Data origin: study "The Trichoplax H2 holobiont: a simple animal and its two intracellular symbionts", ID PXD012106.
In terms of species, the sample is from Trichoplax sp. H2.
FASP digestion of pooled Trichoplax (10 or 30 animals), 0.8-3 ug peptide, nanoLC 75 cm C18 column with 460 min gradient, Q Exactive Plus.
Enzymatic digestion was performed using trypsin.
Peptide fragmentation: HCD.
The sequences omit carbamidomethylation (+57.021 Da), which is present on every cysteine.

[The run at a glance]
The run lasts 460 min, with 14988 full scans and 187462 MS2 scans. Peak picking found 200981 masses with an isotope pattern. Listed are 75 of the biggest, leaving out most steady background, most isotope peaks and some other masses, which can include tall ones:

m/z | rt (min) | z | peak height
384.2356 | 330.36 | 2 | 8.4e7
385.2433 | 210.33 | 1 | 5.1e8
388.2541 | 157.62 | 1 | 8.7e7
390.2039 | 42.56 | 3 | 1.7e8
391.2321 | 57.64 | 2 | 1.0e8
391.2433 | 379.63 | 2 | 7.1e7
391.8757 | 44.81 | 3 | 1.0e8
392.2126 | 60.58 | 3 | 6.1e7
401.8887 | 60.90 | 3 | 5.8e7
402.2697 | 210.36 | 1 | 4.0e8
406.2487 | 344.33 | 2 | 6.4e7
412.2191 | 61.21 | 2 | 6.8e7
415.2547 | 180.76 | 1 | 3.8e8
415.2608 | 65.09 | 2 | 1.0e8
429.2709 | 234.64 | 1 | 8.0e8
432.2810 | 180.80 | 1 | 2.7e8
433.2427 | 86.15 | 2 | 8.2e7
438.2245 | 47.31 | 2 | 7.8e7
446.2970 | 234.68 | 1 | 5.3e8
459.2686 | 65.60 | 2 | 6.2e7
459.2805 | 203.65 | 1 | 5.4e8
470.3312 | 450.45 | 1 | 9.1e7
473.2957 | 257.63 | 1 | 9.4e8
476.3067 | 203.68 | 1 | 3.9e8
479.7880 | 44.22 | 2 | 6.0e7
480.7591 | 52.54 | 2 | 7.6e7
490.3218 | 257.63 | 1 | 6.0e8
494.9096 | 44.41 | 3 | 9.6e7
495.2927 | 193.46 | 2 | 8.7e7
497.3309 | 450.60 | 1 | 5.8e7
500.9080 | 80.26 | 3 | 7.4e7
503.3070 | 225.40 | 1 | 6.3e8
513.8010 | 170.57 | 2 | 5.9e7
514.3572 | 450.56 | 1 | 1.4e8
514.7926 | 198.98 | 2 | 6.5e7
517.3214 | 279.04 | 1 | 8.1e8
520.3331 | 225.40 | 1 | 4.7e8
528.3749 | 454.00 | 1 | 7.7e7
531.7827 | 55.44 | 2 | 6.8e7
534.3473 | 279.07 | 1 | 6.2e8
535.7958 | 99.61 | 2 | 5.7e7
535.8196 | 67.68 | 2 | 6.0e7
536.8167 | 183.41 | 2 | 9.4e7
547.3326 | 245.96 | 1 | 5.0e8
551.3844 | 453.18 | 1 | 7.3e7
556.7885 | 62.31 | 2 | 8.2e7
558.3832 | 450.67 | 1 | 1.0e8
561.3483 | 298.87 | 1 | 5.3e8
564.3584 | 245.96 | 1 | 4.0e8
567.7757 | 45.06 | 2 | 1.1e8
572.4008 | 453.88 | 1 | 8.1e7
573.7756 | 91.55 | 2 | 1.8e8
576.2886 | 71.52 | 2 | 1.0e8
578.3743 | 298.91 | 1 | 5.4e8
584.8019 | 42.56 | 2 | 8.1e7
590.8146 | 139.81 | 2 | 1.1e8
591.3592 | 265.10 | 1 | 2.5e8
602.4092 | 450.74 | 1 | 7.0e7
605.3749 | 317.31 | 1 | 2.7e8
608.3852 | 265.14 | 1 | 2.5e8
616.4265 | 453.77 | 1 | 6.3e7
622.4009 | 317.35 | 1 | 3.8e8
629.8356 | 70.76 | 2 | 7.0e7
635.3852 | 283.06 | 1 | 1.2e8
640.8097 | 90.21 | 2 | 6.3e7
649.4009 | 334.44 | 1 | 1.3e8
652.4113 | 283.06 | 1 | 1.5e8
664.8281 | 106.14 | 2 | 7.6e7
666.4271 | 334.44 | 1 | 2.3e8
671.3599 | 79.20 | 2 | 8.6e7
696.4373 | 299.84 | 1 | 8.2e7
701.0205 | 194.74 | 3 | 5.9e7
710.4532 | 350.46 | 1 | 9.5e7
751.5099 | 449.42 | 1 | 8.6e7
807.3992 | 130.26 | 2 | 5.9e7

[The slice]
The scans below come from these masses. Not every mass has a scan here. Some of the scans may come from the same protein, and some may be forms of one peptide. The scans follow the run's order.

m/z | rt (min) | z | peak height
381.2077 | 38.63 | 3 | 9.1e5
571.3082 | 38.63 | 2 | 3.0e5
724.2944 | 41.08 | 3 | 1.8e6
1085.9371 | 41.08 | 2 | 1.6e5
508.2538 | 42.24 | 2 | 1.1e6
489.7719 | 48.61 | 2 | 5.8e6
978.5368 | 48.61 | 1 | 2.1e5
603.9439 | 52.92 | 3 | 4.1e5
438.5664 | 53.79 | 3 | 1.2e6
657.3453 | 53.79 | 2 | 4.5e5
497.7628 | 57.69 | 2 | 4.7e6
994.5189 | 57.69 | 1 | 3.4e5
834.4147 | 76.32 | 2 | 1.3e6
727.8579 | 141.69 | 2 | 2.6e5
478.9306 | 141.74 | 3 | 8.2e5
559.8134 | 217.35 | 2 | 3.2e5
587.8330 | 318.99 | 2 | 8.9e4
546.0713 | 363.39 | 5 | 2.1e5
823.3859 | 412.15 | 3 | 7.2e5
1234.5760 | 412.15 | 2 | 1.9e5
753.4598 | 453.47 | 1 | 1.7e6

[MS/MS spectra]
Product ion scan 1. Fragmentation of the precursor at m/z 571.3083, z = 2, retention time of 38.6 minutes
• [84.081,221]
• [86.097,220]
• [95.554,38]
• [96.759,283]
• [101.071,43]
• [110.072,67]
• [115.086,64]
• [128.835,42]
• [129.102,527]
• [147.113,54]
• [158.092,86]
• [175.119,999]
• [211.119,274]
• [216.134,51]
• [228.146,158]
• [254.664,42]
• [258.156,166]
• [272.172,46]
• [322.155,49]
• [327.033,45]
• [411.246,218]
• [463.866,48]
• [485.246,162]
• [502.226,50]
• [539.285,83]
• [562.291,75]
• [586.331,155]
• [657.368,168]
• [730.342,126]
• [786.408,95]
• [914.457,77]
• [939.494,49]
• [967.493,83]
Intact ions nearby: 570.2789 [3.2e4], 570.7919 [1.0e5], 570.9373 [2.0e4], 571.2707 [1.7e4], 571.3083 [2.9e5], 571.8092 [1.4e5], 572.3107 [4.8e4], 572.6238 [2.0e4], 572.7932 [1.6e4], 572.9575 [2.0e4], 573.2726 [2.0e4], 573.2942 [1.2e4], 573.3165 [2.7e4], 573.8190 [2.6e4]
Best candidate: ARQEAPNSIR, secure, 99%
Source protein: DM10 domain-containing protein (TRIADDRAFT_51403, B3RIX3, Trichoplax adhaerens)
Ions assigned: immonium L/I (86.097), immonium Q (101.071), y1-NH3 (158.092), y1 (175.119), b2-NH3 (211.119), b2 (228.146), b4 (485.246), y5 (586.331), y6 (657.368), y7 (786.408), y8 (914.457), a9 (939.494), b9 (967.493)

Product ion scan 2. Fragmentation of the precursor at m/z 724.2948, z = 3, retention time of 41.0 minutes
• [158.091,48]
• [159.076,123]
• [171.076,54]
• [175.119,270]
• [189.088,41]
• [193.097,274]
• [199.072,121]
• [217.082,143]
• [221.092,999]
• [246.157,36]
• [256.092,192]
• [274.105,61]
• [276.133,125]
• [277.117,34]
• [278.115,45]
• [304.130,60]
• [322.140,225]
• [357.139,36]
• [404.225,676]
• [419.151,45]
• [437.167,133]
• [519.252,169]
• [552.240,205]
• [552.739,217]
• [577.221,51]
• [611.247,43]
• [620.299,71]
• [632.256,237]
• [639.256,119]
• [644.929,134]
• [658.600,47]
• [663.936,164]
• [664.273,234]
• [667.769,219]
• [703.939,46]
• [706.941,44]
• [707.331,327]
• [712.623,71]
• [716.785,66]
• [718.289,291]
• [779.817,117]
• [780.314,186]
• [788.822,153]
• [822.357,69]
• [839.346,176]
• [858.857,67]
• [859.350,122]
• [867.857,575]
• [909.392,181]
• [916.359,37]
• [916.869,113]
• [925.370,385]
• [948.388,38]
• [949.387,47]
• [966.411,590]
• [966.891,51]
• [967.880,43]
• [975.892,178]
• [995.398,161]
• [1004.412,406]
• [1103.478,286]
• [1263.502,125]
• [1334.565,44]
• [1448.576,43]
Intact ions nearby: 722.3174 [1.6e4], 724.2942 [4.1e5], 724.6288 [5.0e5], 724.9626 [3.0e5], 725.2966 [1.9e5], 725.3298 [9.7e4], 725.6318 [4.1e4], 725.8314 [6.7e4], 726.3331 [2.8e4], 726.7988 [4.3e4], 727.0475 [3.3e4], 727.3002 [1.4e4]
Best candidate: YGTDGTQNACHGSDSTDSAAR, secure, 99%
Source protein: DM10 domain-containing protein (TRIADDRAFT_51403, B3RIX3, Trichoplax adhaerens)
Ions assigned: y1-NH3 (158.091), GT internal (159.076), ST-H2O internal (171.076), y1 (175.119), ST internal (189.088), a2 (193.097), TD-H2O internal (199.072), TD internal (217.082), b2 (221.092), y2 (246.157), GTD-H2O internal (256.092), GTD internal (274.105), b3-H2O (304.130), b3 (322.140), y4 (404.225), b4-H2O (419.151), b4 (437.167), y5 (519.252), y11^2 (552.240), y11^2 isotope (552.739), b6-H2O (577.221), y6 (620.299), y12^2 (632.256), y13^2 (667.769), y7 (707.331), precursor-H2O^3 (718.289), y15-H2O^2 (779.817), y15-NH3^2 (780.314), y15^2 (788.822), y8 (822.357), y16^2 (839.346), y17-H2O^2 (858.857), y17-NH3^2 (859.350), y17^2 (867.857), y9 (909.392), y18-H2O^2 (916.359), y18-NH3^2 (916.869), y18^2 (925.370), y10-NH3 (949.387), y10 (966.411), y19-H2O^2 (966.891), y19^2 (975.892), y20-H2O^2 (995.398), y20^2 (1004.412), y11 (1103.478), y12 (1263.502), y14 (1448.576)

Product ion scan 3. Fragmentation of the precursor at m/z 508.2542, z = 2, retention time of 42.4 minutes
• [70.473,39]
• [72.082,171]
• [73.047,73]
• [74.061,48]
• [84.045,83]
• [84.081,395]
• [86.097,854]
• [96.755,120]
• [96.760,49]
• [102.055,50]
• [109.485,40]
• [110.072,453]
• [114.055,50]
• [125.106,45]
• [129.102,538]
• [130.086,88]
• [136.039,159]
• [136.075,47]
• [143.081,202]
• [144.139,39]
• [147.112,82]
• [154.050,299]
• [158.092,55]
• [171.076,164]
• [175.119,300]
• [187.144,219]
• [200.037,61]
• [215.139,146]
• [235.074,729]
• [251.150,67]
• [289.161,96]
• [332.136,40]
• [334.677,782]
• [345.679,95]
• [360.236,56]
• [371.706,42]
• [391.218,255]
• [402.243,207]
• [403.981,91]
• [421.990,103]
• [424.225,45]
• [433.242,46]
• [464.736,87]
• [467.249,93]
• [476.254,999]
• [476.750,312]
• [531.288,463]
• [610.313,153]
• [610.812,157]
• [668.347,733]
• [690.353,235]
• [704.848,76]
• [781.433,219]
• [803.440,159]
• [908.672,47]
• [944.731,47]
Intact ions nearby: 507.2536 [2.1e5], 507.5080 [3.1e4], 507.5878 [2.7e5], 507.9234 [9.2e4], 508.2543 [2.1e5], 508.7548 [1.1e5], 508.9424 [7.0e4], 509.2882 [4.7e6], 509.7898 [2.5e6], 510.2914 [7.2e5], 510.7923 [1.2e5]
Best candidate: SM[+15.9949]IHELNR, secure, 99%
Source protein: Translocon Sec61/SecY plug domain-containing protein (TRIADDRAFT_63808, B3RQT2, Trichoplax adhaerens)
Ions assigned: immonium E-H2O (84.045), immonium L/I (86.097), immonium E (102.055), immonium H (110.072), y1-NH3 (158.092), b2-CH4SO (171.076), y1 (175.119), b2 (235.074), IH internal (251.150), y2 (289.161), y5^2 (334.677), y6^2 (391.218), y3 (402.243), y7^2 (464.736), precursor-CH4SO^2 (476.254), y4 (531.288), y5 (668.347), y6 (781.433)

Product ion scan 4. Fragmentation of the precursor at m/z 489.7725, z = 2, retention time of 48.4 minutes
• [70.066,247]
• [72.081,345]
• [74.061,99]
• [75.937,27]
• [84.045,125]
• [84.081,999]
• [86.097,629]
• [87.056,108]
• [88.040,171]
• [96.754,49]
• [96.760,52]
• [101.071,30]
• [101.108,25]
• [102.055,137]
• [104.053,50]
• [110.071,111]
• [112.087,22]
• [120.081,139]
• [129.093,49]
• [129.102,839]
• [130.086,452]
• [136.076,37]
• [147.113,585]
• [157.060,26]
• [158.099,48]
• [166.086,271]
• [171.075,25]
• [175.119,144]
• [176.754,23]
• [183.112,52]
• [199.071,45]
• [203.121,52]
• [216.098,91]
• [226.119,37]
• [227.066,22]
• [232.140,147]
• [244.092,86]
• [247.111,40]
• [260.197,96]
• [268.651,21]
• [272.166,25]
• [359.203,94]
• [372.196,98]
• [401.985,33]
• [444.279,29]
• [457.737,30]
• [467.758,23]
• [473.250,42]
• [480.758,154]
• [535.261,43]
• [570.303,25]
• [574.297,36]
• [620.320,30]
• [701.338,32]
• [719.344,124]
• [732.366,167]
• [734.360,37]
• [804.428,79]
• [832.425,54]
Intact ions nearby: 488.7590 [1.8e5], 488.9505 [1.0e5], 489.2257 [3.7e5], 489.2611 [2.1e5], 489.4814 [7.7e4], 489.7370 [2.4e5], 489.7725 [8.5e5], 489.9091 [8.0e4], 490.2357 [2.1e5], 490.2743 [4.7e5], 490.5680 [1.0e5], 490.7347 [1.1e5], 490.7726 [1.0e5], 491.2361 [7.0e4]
Best candidate: TNRYPSLK, secure, 99%
Source protein: 60S ribosomal protein L29 (TRIADDRAFT_38495, B3SC81, Trichoplax adhaerens)
Ions assigned: immonium P (70.066), a1 (74.061), immonium K-NH3 (84.081), immonium L/I (86.097), immonium N (87.056), immonium K (101.108), immonium R-NH3 (112.087), y1-H2O (129.102), y1-NH3 (130.086), immonium Y (136.076), y1 (147.113), b2-NH3 (199.071), b2 (216.098), y2 (260.197), b3 (372.196), y4 (444.279), precursor-H2O^2 (480.758), b4 (535.261), b6-H2O (701.338), b6 (719.344), b7 (832.425)

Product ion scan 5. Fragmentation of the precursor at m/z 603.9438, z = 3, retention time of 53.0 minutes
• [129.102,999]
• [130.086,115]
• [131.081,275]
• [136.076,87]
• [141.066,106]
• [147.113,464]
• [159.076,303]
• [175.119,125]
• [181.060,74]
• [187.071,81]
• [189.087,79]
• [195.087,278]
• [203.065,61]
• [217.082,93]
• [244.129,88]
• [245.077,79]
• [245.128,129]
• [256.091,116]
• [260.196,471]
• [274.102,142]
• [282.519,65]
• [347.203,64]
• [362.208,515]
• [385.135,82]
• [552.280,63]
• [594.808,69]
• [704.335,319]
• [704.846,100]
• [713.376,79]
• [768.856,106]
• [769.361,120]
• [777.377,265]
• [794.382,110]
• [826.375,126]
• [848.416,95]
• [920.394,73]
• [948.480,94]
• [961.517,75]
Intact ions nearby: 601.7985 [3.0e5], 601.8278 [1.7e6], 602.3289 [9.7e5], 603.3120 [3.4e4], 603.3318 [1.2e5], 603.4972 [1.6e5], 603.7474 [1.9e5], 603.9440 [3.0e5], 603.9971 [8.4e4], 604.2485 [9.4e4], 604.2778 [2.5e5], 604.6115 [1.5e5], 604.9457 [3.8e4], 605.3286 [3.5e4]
Best candidate: unassigned

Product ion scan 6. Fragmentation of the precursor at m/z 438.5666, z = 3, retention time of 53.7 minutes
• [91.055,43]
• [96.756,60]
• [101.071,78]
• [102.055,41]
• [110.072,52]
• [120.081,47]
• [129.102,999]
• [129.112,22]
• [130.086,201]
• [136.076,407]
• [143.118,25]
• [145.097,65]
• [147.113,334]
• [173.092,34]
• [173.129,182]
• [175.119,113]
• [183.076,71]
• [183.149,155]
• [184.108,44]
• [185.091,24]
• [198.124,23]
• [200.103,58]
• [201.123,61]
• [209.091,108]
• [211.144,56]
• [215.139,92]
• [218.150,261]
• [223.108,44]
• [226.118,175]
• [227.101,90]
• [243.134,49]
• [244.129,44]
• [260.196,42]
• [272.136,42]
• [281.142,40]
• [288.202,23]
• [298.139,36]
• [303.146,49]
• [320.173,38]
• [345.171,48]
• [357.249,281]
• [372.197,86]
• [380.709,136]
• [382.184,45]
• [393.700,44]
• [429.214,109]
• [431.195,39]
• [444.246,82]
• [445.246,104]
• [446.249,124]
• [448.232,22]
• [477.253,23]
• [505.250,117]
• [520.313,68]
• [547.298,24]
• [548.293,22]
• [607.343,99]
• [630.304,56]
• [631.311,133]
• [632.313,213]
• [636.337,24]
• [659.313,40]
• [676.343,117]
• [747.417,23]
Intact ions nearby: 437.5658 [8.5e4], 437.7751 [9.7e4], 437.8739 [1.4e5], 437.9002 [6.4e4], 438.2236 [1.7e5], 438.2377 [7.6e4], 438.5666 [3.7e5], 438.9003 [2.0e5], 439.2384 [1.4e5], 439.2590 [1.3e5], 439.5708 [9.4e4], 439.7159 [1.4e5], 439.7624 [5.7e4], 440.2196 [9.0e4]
Best candidate: YRGQTTSYPIK, secure, 99%
Source protein: Translocon Sec61/SecY plug domain-containing protein (TRIADDRAFT_63808, B3RQT2, Trichoplax adhaerens)
Ions assigned: immonium Q (101.071), y1-H2O (129.102), immonium R (129.112), y1-NH3 (130.086), immonium Y (136.076), y1 (147.113), y2 (260.196), b2-NH3 (303.146), b2 (320.173), b6-H2O^2 (345.171), y3 (357.249), a4 (477.253), b4 (505.250), y4 (520.313), y5 (607.343)

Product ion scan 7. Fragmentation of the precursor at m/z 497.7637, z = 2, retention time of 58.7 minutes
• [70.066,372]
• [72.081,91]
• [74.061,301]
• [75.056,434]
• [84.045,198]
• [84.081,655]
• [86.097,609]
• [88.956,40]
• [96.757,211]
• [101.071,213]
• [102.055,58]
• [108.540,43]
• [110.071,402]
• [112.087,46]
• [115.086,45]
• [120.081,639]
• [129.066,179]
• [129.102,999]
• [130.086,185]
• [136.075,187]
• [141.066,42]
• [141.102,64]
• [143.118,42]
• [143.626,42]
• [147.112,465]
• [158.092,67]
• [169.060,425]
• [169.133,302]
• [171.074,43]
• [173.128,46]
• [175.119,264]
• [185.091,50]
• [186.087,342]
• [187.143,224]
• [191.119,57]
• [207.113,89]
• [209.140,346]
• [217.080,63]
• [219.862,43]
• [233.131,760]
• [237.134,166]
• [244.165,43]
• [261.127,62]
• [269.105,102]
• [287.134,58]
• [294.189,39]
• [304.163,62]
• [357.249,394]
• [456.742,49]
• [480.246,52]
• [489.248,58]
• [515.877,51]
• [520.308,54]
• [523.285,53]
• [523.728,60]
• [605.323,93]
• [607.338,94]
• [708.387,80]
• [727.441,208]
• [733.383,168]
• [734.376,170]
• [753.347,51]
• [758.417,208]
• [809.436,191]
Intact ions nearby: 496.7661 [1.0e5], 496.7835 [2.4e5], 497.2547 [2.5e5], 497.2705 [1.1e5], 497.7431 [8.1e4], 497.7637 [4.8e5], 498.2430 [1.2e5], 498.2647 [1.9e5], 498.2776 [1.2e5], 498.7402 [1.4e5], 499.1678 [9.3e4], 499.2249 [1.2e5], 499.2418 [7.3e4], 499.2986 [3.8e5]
Against scan 6, the neutral mass is about 319.17 Da lighter. Shared peaks include scan 6's y1, y3, y4 and y5. Moved by the same mass: that scan's b4 to 186.087 (b2 here).
Best candidate: GQTTSYPIK, secure, 99%
Source protein: Translocon Sec61/SecY plug domain-containing protein (TRIADDRAFT_63808, B3RQT2, Trichoplax adhaerens)
Ions assigned: immonium P (70.066), immonium T (74.061), immonium Q-NH3 (84.045), immonium K-NH3 (84.081), immonium L/I (86.097), immonium Q (101.071), y1-H2O (129.102), y1-NH3 (130.086), immonium Y (136.075), y1 (147.112), a2 (158.092), b2-NH3 (169.060), b2 (186.087), b3 (287.134), y3 (357.249), precursor-NH3^2 (489.248), y4 (520.308), y5 (607.338), y6 (708.387), y7 (809.436)

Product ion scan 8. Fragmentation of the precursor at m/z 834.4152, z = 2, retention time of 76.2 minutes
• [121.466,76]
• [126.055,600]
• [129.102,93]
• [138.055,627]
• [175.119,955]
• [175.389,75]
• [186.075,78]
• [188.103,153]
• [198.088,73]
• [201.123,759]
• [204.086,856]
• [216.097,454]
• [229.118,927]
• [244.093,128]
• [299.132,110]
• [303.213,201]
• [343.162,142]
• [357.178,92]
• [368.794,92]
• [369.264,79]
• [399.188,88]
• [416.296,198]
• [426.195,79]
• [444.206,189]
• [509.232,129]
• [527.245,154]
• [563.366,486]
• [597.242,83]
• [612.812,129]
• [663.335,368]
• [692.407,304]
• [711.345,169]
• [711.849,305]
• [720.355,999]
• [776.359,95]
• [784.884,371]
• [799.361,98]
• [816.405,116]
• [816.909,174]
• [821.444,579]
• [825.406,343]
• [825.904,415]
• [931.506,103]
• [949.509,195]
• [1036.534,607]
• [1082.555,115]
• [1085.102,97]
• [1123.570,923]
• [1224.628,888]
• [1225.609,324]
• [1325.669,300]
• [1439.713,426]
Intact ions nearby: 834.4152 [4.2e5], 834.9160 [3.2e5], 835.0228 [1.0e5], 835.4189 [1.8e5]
Best candidate: VENTTSSQEEFLKR, favoured, 75%
Ions assigned: y1 (175.119), NT-CO internal (188.103), NT-H2O internal (198.088), a2 (201.123), NT internal (216.097), b2 (229.118), EN internal (244.093), y2 (303.213), b3 (343.162), y3 (416.296), b4-H2O (426.195), b4 (444.206), b5-H2O (527.245), y4 (563.366), y10^2 (612.812), y11^2 (663.335), y5 (692.407), y12-H2O^2 (711.345), y12-NH3^2 (711.849), y12^2 (720.355), y13-NH3^2 (776.359), y13^2 (784.884), y6 (821.444), precursor-H2O^2 (825.406), precursor-NH3^2 (825.904), y7-H2O (931.506), y7 (949.509), y8 (1036.534), y9 (1123.570), y10 (1224.628), y11 (1325.669), y12 (1439.713)

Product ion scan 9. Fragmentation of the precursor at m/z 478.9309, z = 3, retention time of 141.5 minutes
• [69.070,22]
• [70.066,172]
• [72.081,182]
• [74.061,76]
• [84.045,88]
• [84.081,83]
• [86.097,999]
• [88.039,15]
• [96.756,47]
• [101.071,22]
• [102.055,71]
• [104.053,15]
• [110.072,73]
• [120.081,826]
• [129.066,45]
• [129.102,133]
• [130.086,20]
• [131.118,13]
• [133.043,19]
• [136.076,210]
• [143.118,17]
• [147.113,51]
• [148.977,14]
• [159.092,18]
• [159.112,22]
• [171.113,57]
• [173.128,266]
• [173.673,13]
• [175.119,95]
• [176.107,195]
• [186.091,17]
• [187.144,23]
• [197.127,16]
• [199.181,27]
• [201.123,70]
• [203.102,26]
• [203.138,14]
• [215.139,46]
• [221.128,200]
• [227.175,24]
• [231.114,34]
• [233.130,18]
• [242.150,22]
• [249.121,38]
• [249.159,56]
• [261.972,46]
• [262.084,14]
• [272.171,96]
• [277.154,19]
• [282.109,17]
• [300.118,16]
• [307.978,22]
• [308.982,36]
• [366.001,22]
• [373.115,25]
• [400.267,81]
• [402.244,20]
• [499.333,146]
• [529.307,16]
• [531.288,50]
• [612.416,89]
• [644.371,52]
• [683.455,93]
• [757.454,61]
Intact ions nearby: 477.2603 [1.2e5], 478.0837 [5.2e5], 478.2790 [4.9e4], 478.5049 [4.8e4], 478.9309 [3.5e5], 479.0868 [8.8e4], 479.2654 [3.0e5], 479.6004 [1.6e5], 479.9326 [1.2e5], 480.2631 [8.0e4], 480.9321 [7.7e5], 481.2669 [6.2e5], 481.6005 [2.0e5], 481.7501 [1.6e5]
Best candidate: FTECTLAIVKPR, secure, 99%
Source protein: DM10 domain-containing protein (TRIADDRAFT_51403, B3RIX3, Trichoplax adhaerens)
Ions assigned: immonium P (70.066), immonium V (72.081), immonium T (74.061), immonium E-H2O (84.045), immonium K-NH3 (84.081), immonium L/I (86.097), immonium E (102.055), immonium F (120.081), immonium C(cam) (133.043), y1 (175.119), TL-CO internal (187.144), TL-H2O internal (197.127), TL internal (215.139), a2 (221.128), b2-H2O (231.114), b2 (249.121), CT internal (262.084), y2 (272.171), y3 (400.267), y4 (499.333), y9^2 (529.307), y5 (612.416), y6 (683.455)

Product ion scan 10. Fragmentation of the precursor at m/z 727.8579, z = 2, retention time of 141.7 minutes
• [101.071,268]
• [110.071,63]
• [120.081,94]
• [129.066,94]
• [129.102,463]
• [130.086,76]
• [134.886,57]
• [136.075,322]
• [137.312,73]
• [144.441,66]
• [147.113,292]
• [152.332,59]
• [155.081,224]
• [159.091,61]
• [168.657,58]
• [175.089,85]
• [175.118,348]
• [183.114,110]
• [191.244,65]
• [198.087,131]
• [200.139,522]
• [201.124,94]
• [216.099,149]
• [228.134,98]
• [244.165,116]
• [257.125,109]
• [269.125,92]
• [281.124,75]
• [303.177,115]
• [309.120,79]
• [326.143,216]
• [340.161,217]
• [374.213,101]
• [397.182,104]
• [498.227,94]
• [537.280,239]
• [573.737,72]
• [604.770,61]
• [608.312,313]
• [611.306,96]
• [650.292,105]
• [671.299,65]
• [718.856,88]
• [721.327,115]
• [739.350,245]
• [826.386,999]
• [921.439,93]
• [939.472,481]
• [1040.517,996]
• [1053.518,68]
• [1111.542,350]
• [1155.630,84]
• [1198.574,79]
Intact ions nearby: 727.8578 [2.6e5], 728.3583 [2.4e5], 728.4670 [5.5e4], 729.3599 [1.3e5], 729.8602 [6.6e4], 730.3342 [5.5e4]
Best candidate: not identified

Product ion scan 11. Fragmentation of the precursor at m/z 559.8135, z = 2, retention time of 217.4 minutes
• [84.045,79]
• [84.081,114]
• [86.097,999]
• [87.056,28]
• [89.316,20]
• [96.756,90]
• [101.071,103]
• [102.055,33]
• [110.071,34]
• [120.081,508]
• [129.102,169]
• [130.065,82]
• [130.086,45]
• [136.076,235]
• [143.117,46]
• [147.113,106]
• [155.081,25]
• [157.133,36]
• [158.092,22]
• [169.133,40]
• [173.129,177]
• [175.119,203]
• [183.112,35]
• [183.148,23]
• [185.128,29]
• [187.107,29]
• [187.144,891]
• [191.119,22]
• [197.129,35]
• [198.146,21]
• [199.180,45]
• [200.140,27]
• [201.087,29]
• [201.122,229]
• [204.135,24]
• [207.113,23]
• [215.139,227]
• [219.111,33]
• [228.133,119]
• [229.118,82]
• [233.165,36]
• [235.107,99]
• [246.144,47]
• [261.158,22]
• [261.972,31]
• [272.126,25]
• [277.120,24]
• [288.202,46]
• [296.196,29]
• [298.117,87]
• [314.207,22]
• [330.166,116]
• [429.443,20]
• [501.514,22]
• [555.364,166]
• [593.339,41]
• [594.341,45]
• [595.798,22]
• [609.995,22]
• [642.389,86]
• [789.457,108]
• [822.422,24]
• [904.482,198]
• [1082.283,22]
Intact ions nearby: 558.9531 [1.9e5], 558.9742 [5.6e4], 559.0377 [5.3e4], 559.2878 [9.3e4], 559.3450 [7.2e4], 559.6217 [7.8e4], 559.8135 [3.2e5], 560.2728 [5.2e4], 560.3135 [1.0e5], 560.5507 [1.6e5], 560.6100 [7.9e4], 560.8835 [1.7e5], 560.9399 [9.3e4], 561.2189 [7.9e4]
Best candidate: TLDFSPAVLR, probable, 90%
Source protein: VPS10 domain-containing protein (TRIADDRAFT_58582, B3S338, Trichoplax adhaerens)
Ions assigned: immonium L/I (86.097), immonium F (120.081), y1-NH3 (158.092), y1 (175.119), a2 (187.144), b2-H2O (197.129), LD-CO internal (201.122), FS-CO internal (207.113), b2 (215.139), LD internal (229.118), FS internal (235.107), y2 (288.202), b3 (330.166), y5 (555.364), y6 (642.389), y7 (789.457), y8 (904.482)

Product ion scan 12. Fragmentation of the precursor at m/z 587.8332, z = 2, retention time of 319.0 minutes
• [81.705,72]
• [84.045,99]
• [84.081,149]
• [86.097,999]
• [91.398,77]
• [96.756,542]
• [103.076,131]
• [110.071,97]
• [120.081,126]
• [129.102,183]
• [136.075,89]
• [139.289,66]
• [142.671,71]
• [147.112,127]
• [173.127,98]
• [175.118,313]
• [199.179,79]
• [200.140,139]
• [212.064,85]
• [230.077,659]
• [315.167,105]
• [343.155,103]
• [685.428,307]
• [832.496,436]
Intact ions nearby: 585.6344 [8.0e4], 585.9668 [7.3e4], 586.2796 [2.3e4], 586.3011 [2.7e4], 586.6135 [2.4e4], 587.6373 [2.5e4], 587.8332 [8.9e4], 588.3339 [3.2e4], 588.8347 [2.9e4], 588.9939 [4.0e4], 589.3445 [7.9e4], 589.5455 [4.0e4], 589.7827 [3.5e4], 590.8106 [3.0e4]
Best candidate: DNIFINLLGR, favoured, 75%
Source protein: Translocon Sec61/SecY plug domain-containing protein (TRIADDRAFT_63808, B3RQT2, Trichoplax adhaerens), if the peptide is right
Ions assigned: immonium L/I (86.097), immonium F (120.081), y1 (175.118), b2-H2O (212.064), b2 (230.077), a3 (315.167), b3 (343.155), y6 (685.428), y7 (832.496)

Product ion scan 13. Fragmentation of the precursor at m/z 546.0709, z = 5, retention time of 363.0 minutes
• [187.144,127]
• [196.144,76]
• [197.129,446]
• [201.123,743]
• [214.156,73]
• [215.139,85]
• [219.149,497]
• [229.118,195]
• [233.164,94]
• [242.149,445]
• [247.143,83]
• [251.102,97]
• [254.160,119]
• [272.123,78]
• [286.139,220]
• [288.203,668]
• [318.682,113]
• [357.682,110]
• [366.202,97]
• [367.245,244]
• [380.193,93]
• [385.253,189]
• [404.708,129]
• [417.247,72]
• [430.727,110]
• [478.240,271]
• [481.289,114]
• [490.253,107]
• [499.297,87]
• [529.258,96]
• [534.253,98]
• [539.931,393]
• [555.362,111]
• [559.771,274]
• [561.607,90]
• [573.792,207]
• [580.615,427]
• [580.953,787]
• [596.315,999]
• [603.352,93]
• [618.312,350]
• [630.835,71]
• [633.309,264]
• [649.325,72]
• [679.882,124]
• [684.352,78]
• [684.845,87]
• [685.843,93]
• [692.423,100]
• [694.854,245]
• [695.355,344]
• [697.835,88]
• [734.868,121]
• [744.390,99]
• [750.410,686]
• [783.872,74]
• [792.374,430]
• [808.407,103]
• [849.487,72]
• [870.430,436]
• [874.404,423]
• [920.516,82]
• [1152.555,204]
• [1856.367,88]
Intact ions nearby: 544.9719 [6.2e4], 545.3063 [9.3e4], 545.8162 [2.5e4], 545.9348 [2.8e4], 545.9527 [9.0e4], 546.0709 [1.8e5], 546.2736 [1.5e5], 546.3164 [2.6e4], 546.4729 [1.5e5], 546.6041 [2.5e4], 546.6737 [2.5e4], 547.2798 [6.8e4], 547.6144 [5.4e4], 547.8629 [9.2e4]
Best candidate: unidentified

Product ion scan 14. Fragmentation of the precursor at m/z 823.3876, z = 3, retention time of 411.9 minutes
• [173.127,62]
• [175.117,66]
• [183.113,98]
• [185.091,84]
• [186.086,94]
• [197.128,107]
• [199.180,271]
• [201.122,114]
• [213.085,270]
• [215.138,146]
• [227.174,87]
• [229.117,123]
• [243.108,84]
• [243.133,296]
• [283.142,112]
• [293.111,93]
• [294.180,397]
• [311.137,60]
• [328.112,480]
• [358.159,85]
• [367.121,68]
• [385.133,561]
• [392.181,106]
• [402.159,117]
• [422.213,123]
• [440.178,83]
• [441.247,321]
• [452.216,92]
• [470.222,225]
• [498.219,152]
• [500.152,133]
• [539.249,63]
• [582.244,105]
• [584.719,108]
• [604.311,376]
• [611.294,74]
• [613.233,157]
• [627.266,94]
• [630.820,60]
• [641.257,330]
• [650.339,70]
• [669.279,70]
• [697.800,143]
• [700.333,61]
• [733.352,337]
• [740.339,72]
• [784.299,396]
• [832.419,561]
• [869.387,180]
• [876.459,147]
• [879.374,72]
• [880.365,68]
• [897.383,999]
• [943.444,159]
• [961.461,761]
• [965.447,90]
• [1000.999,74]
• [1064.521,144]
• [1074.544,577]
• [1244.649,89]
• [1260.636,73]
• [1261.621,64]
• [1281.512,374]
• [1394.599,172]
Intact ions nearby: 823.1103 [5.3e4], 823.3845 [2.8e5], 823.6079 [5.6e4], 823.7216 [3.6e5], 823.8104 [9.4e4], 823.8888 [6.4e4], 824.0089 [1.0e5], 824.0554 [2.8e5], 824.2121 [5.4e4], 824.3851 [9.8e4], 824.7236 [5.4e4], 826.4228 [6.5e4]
Best candidate: NAVHCSDLPDDGLLEVEYFFK, secure, 99%
Source protein: DM10 domain-containing protein (TRIADDRAFT_51403, B3RIX3, Trichoplax adhaerens)
Ions assigned: PD-CO internal (185.091), b2 (186.086), LL-CO internal (199.180), DL-CO internal (201.122), PD internal (213.085), LE-CO internal (215.138), LL internal (227.174), DL internal (229.117), LE internal (243.133), YF-CO internal (283.142), EY internal (293.111), y2 (294.180), YF internal (311.137), PDD internal (328.112), EVE internal (358.159), PDDG internal (385.133), VEY internal (392.181), b4 (422.213), EYF internal (440.178), y3 (441.247), PDDGL internal (498.219), HCSD internal (500.152), VEYF internal (539.249), b5 (582.244), y4 (604.311), b12^2 (641.257), b6 (669.279), b13^2 (697.800), y5 (733.352), b7 (784.299), y6 (832.419), a8 (869.387), b8-H2O (879.374), b8-NH3 (880.365), b8 (897.383), y7-H2O (943.444), y7 (961.461), y8 (1074.544), y10 (1244.649), b12 (1281.512), b13 (1394.599)

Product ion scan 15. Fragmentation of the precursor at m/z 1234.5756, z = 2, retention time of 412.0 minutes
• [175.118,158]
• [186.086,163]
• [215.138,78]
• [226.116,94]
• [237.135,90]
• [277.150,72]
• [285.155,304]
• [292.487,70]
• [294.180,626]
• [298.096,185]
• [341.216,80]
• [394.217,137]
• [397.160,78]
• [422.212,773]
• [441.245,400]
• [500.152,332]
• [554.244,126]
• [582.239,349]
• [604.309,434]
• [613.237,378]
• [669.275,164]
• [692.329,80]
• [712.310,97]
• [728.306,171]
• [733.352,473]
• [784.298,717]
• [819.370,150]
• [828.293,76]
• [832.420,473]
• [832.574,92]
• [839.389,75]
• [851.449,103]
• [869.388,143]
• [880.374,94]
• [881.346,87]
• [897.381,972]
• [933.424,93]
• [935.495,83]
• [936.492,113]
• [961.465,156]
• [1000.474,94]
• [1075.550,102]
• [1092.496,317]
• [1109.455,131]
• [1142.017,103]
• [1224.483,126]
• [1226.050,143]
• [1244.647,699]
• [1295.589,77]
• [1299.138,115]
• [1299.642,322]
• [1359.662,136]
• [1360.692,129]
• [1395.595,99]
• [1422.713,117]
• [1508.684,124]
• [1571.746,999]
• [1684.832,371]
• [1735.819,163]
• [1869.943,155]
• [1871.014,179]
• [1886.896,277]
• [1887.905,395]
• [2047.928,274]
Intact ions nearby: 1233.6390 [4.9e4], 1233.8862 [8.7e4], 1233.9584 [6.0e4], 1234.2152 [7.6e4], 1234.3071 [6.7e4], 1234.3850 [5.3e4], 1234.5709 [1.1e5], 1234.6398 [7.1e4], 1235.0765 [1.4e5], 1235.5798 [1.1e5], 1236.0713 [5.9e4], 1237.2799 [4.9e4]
Same neutral mass as scan 14, at another charge and at about the same time. The peaks in common include scan 14's b8, y2, y3, y4, y5, y6, y7 and y10.
Best candidate: NAVHCSDLPDDGLLEVEYFFK, secure, 99%
Source protein: DM10 domain-containing protein (TRIADDRAFT_51403, B3RIX3, Trichoplax adhaerens)
Ions assigned: b2 (186.086), VH internal (237.135), y2-NH3 (277.150), b3 (285.155), y2 (294.180), HC internal (298.096), a4 (394.217), VHC internal (397.160), b4 (422.212), y3 (441.245), HCSD internal (500.152), a5 (554.244), b5 (582.239), y4 (604.309), b6 (669.275), y5 (733.352), b7 (784.298), y6 (832.420), a8 (869.388), b8 (897.381), y7 (961.465), y18^2 (1092.496), b10 (1109.455), y19^2 (1142.017), b11 (1224.483), precursor-NH3^2 (1226.050), y10 (1244.647), y11 (1359.662), y13 (1571.746), y14 (1684.832), y16 (1886.896), y16 isotope (1887.905)

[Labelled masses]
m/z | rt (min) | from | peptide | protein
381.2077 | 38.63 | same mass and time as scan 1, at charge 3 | ARQEAPNSIR | DM10 domain-containing protein (B3RIX3)
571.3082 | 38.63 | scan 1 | ARQEAPNSIR | DM10 domain-containing protein (B3RIX3)
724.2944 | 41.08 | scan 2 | YGTDGTQNACHGSDSTDSAAR | DM10 domain-containing protein (B3RIX3)
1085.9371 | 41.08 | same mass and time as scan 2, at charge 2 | YGTDGTQNACHGSDSTDSAAR | DM10 domain-containing protein (B3RIX3)
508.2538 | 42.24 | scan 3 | SM[+15.9949]IHELNR | Translocon Sec61/SecY plug domain-containing protein (B3RQT2)
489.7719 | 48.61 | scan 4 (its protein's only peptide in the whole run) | TNRYPSLK | 60S ribosomal protein L29 (B3SC81) (rests on one peptide)
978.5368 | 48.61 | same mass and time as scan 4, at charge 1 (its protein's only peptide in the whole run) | TNRYPSLK | 60S ribosomal protein L29 (B3SC81) (rests on one peptide)
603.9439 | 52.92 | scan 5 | unassigned | -
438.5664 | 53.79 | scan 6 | YRGQTTSYPIK | Translocon Sec61/SecY plug domain-containing protein (B3RQT2)
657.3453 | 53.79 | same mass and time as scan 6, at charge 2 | YRGQTTSYPIK | Translocon Sec61/SecY plug domain-containing protein (B3RQT2)
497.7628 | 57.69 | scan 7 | GQTTSYPIK | Translocon Sec61/SecY plug domain-containing protein (B3RQT2)
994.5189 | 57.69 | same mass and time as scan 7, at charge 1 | GQTTSYPIK | Translocon Sec61/SecY plug domain-containing protein (B3RQT2)
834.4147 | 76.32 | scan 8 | VENTTSSQEEFLKR (uncertain) | -
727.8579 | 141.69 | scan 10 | unassigned | -
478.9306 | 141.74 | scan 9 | FTECTLAIVKPR | DM10 domain-containing protein (B3RIX3)
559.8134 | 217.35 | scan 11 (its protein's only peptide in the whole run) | TLDFSPAVLR | VPS10 domain-containing protein (B3S338) (rests on one peptide)
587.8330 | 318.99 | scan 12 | DNIFINLLGR (uncertain) | Translocon Sec61/SecY plug domain-containing protein (B3RQT2), if the peptide is right
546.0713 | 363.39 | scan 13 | unassigned | -
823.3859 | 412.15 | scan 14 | NAVHCSDLPDDGLLEVEYFFK | DM10 domain-containing protein (B3RIX3)
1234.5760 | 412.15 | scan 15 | NAVHCSDLPDDGLLEVEYFFK | DM10 domain-containing protein (B3RIX3)
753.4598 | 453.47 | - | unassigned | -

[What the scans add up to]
- Scans 1, 2, 9, 14 and 15: 4 peptides of DM10 domain-containing protein (TRIADDRAFT_51403, B3RIX3, Trichoplax adhaerens). These scans cover residues 201-210, 213-233, 252-263 and 368-388 of its 392 residues.
- Scans 3, 6 and 7: 3 peptides of Translocon Sec61/SecY plug domain-containing protein (TRIADDRAFT_63808, B3RQT2, Trichoplax adhaerens). These scans cover residues 282-292 and 418-425 of its 486 residues. Scan 12 may belong here too.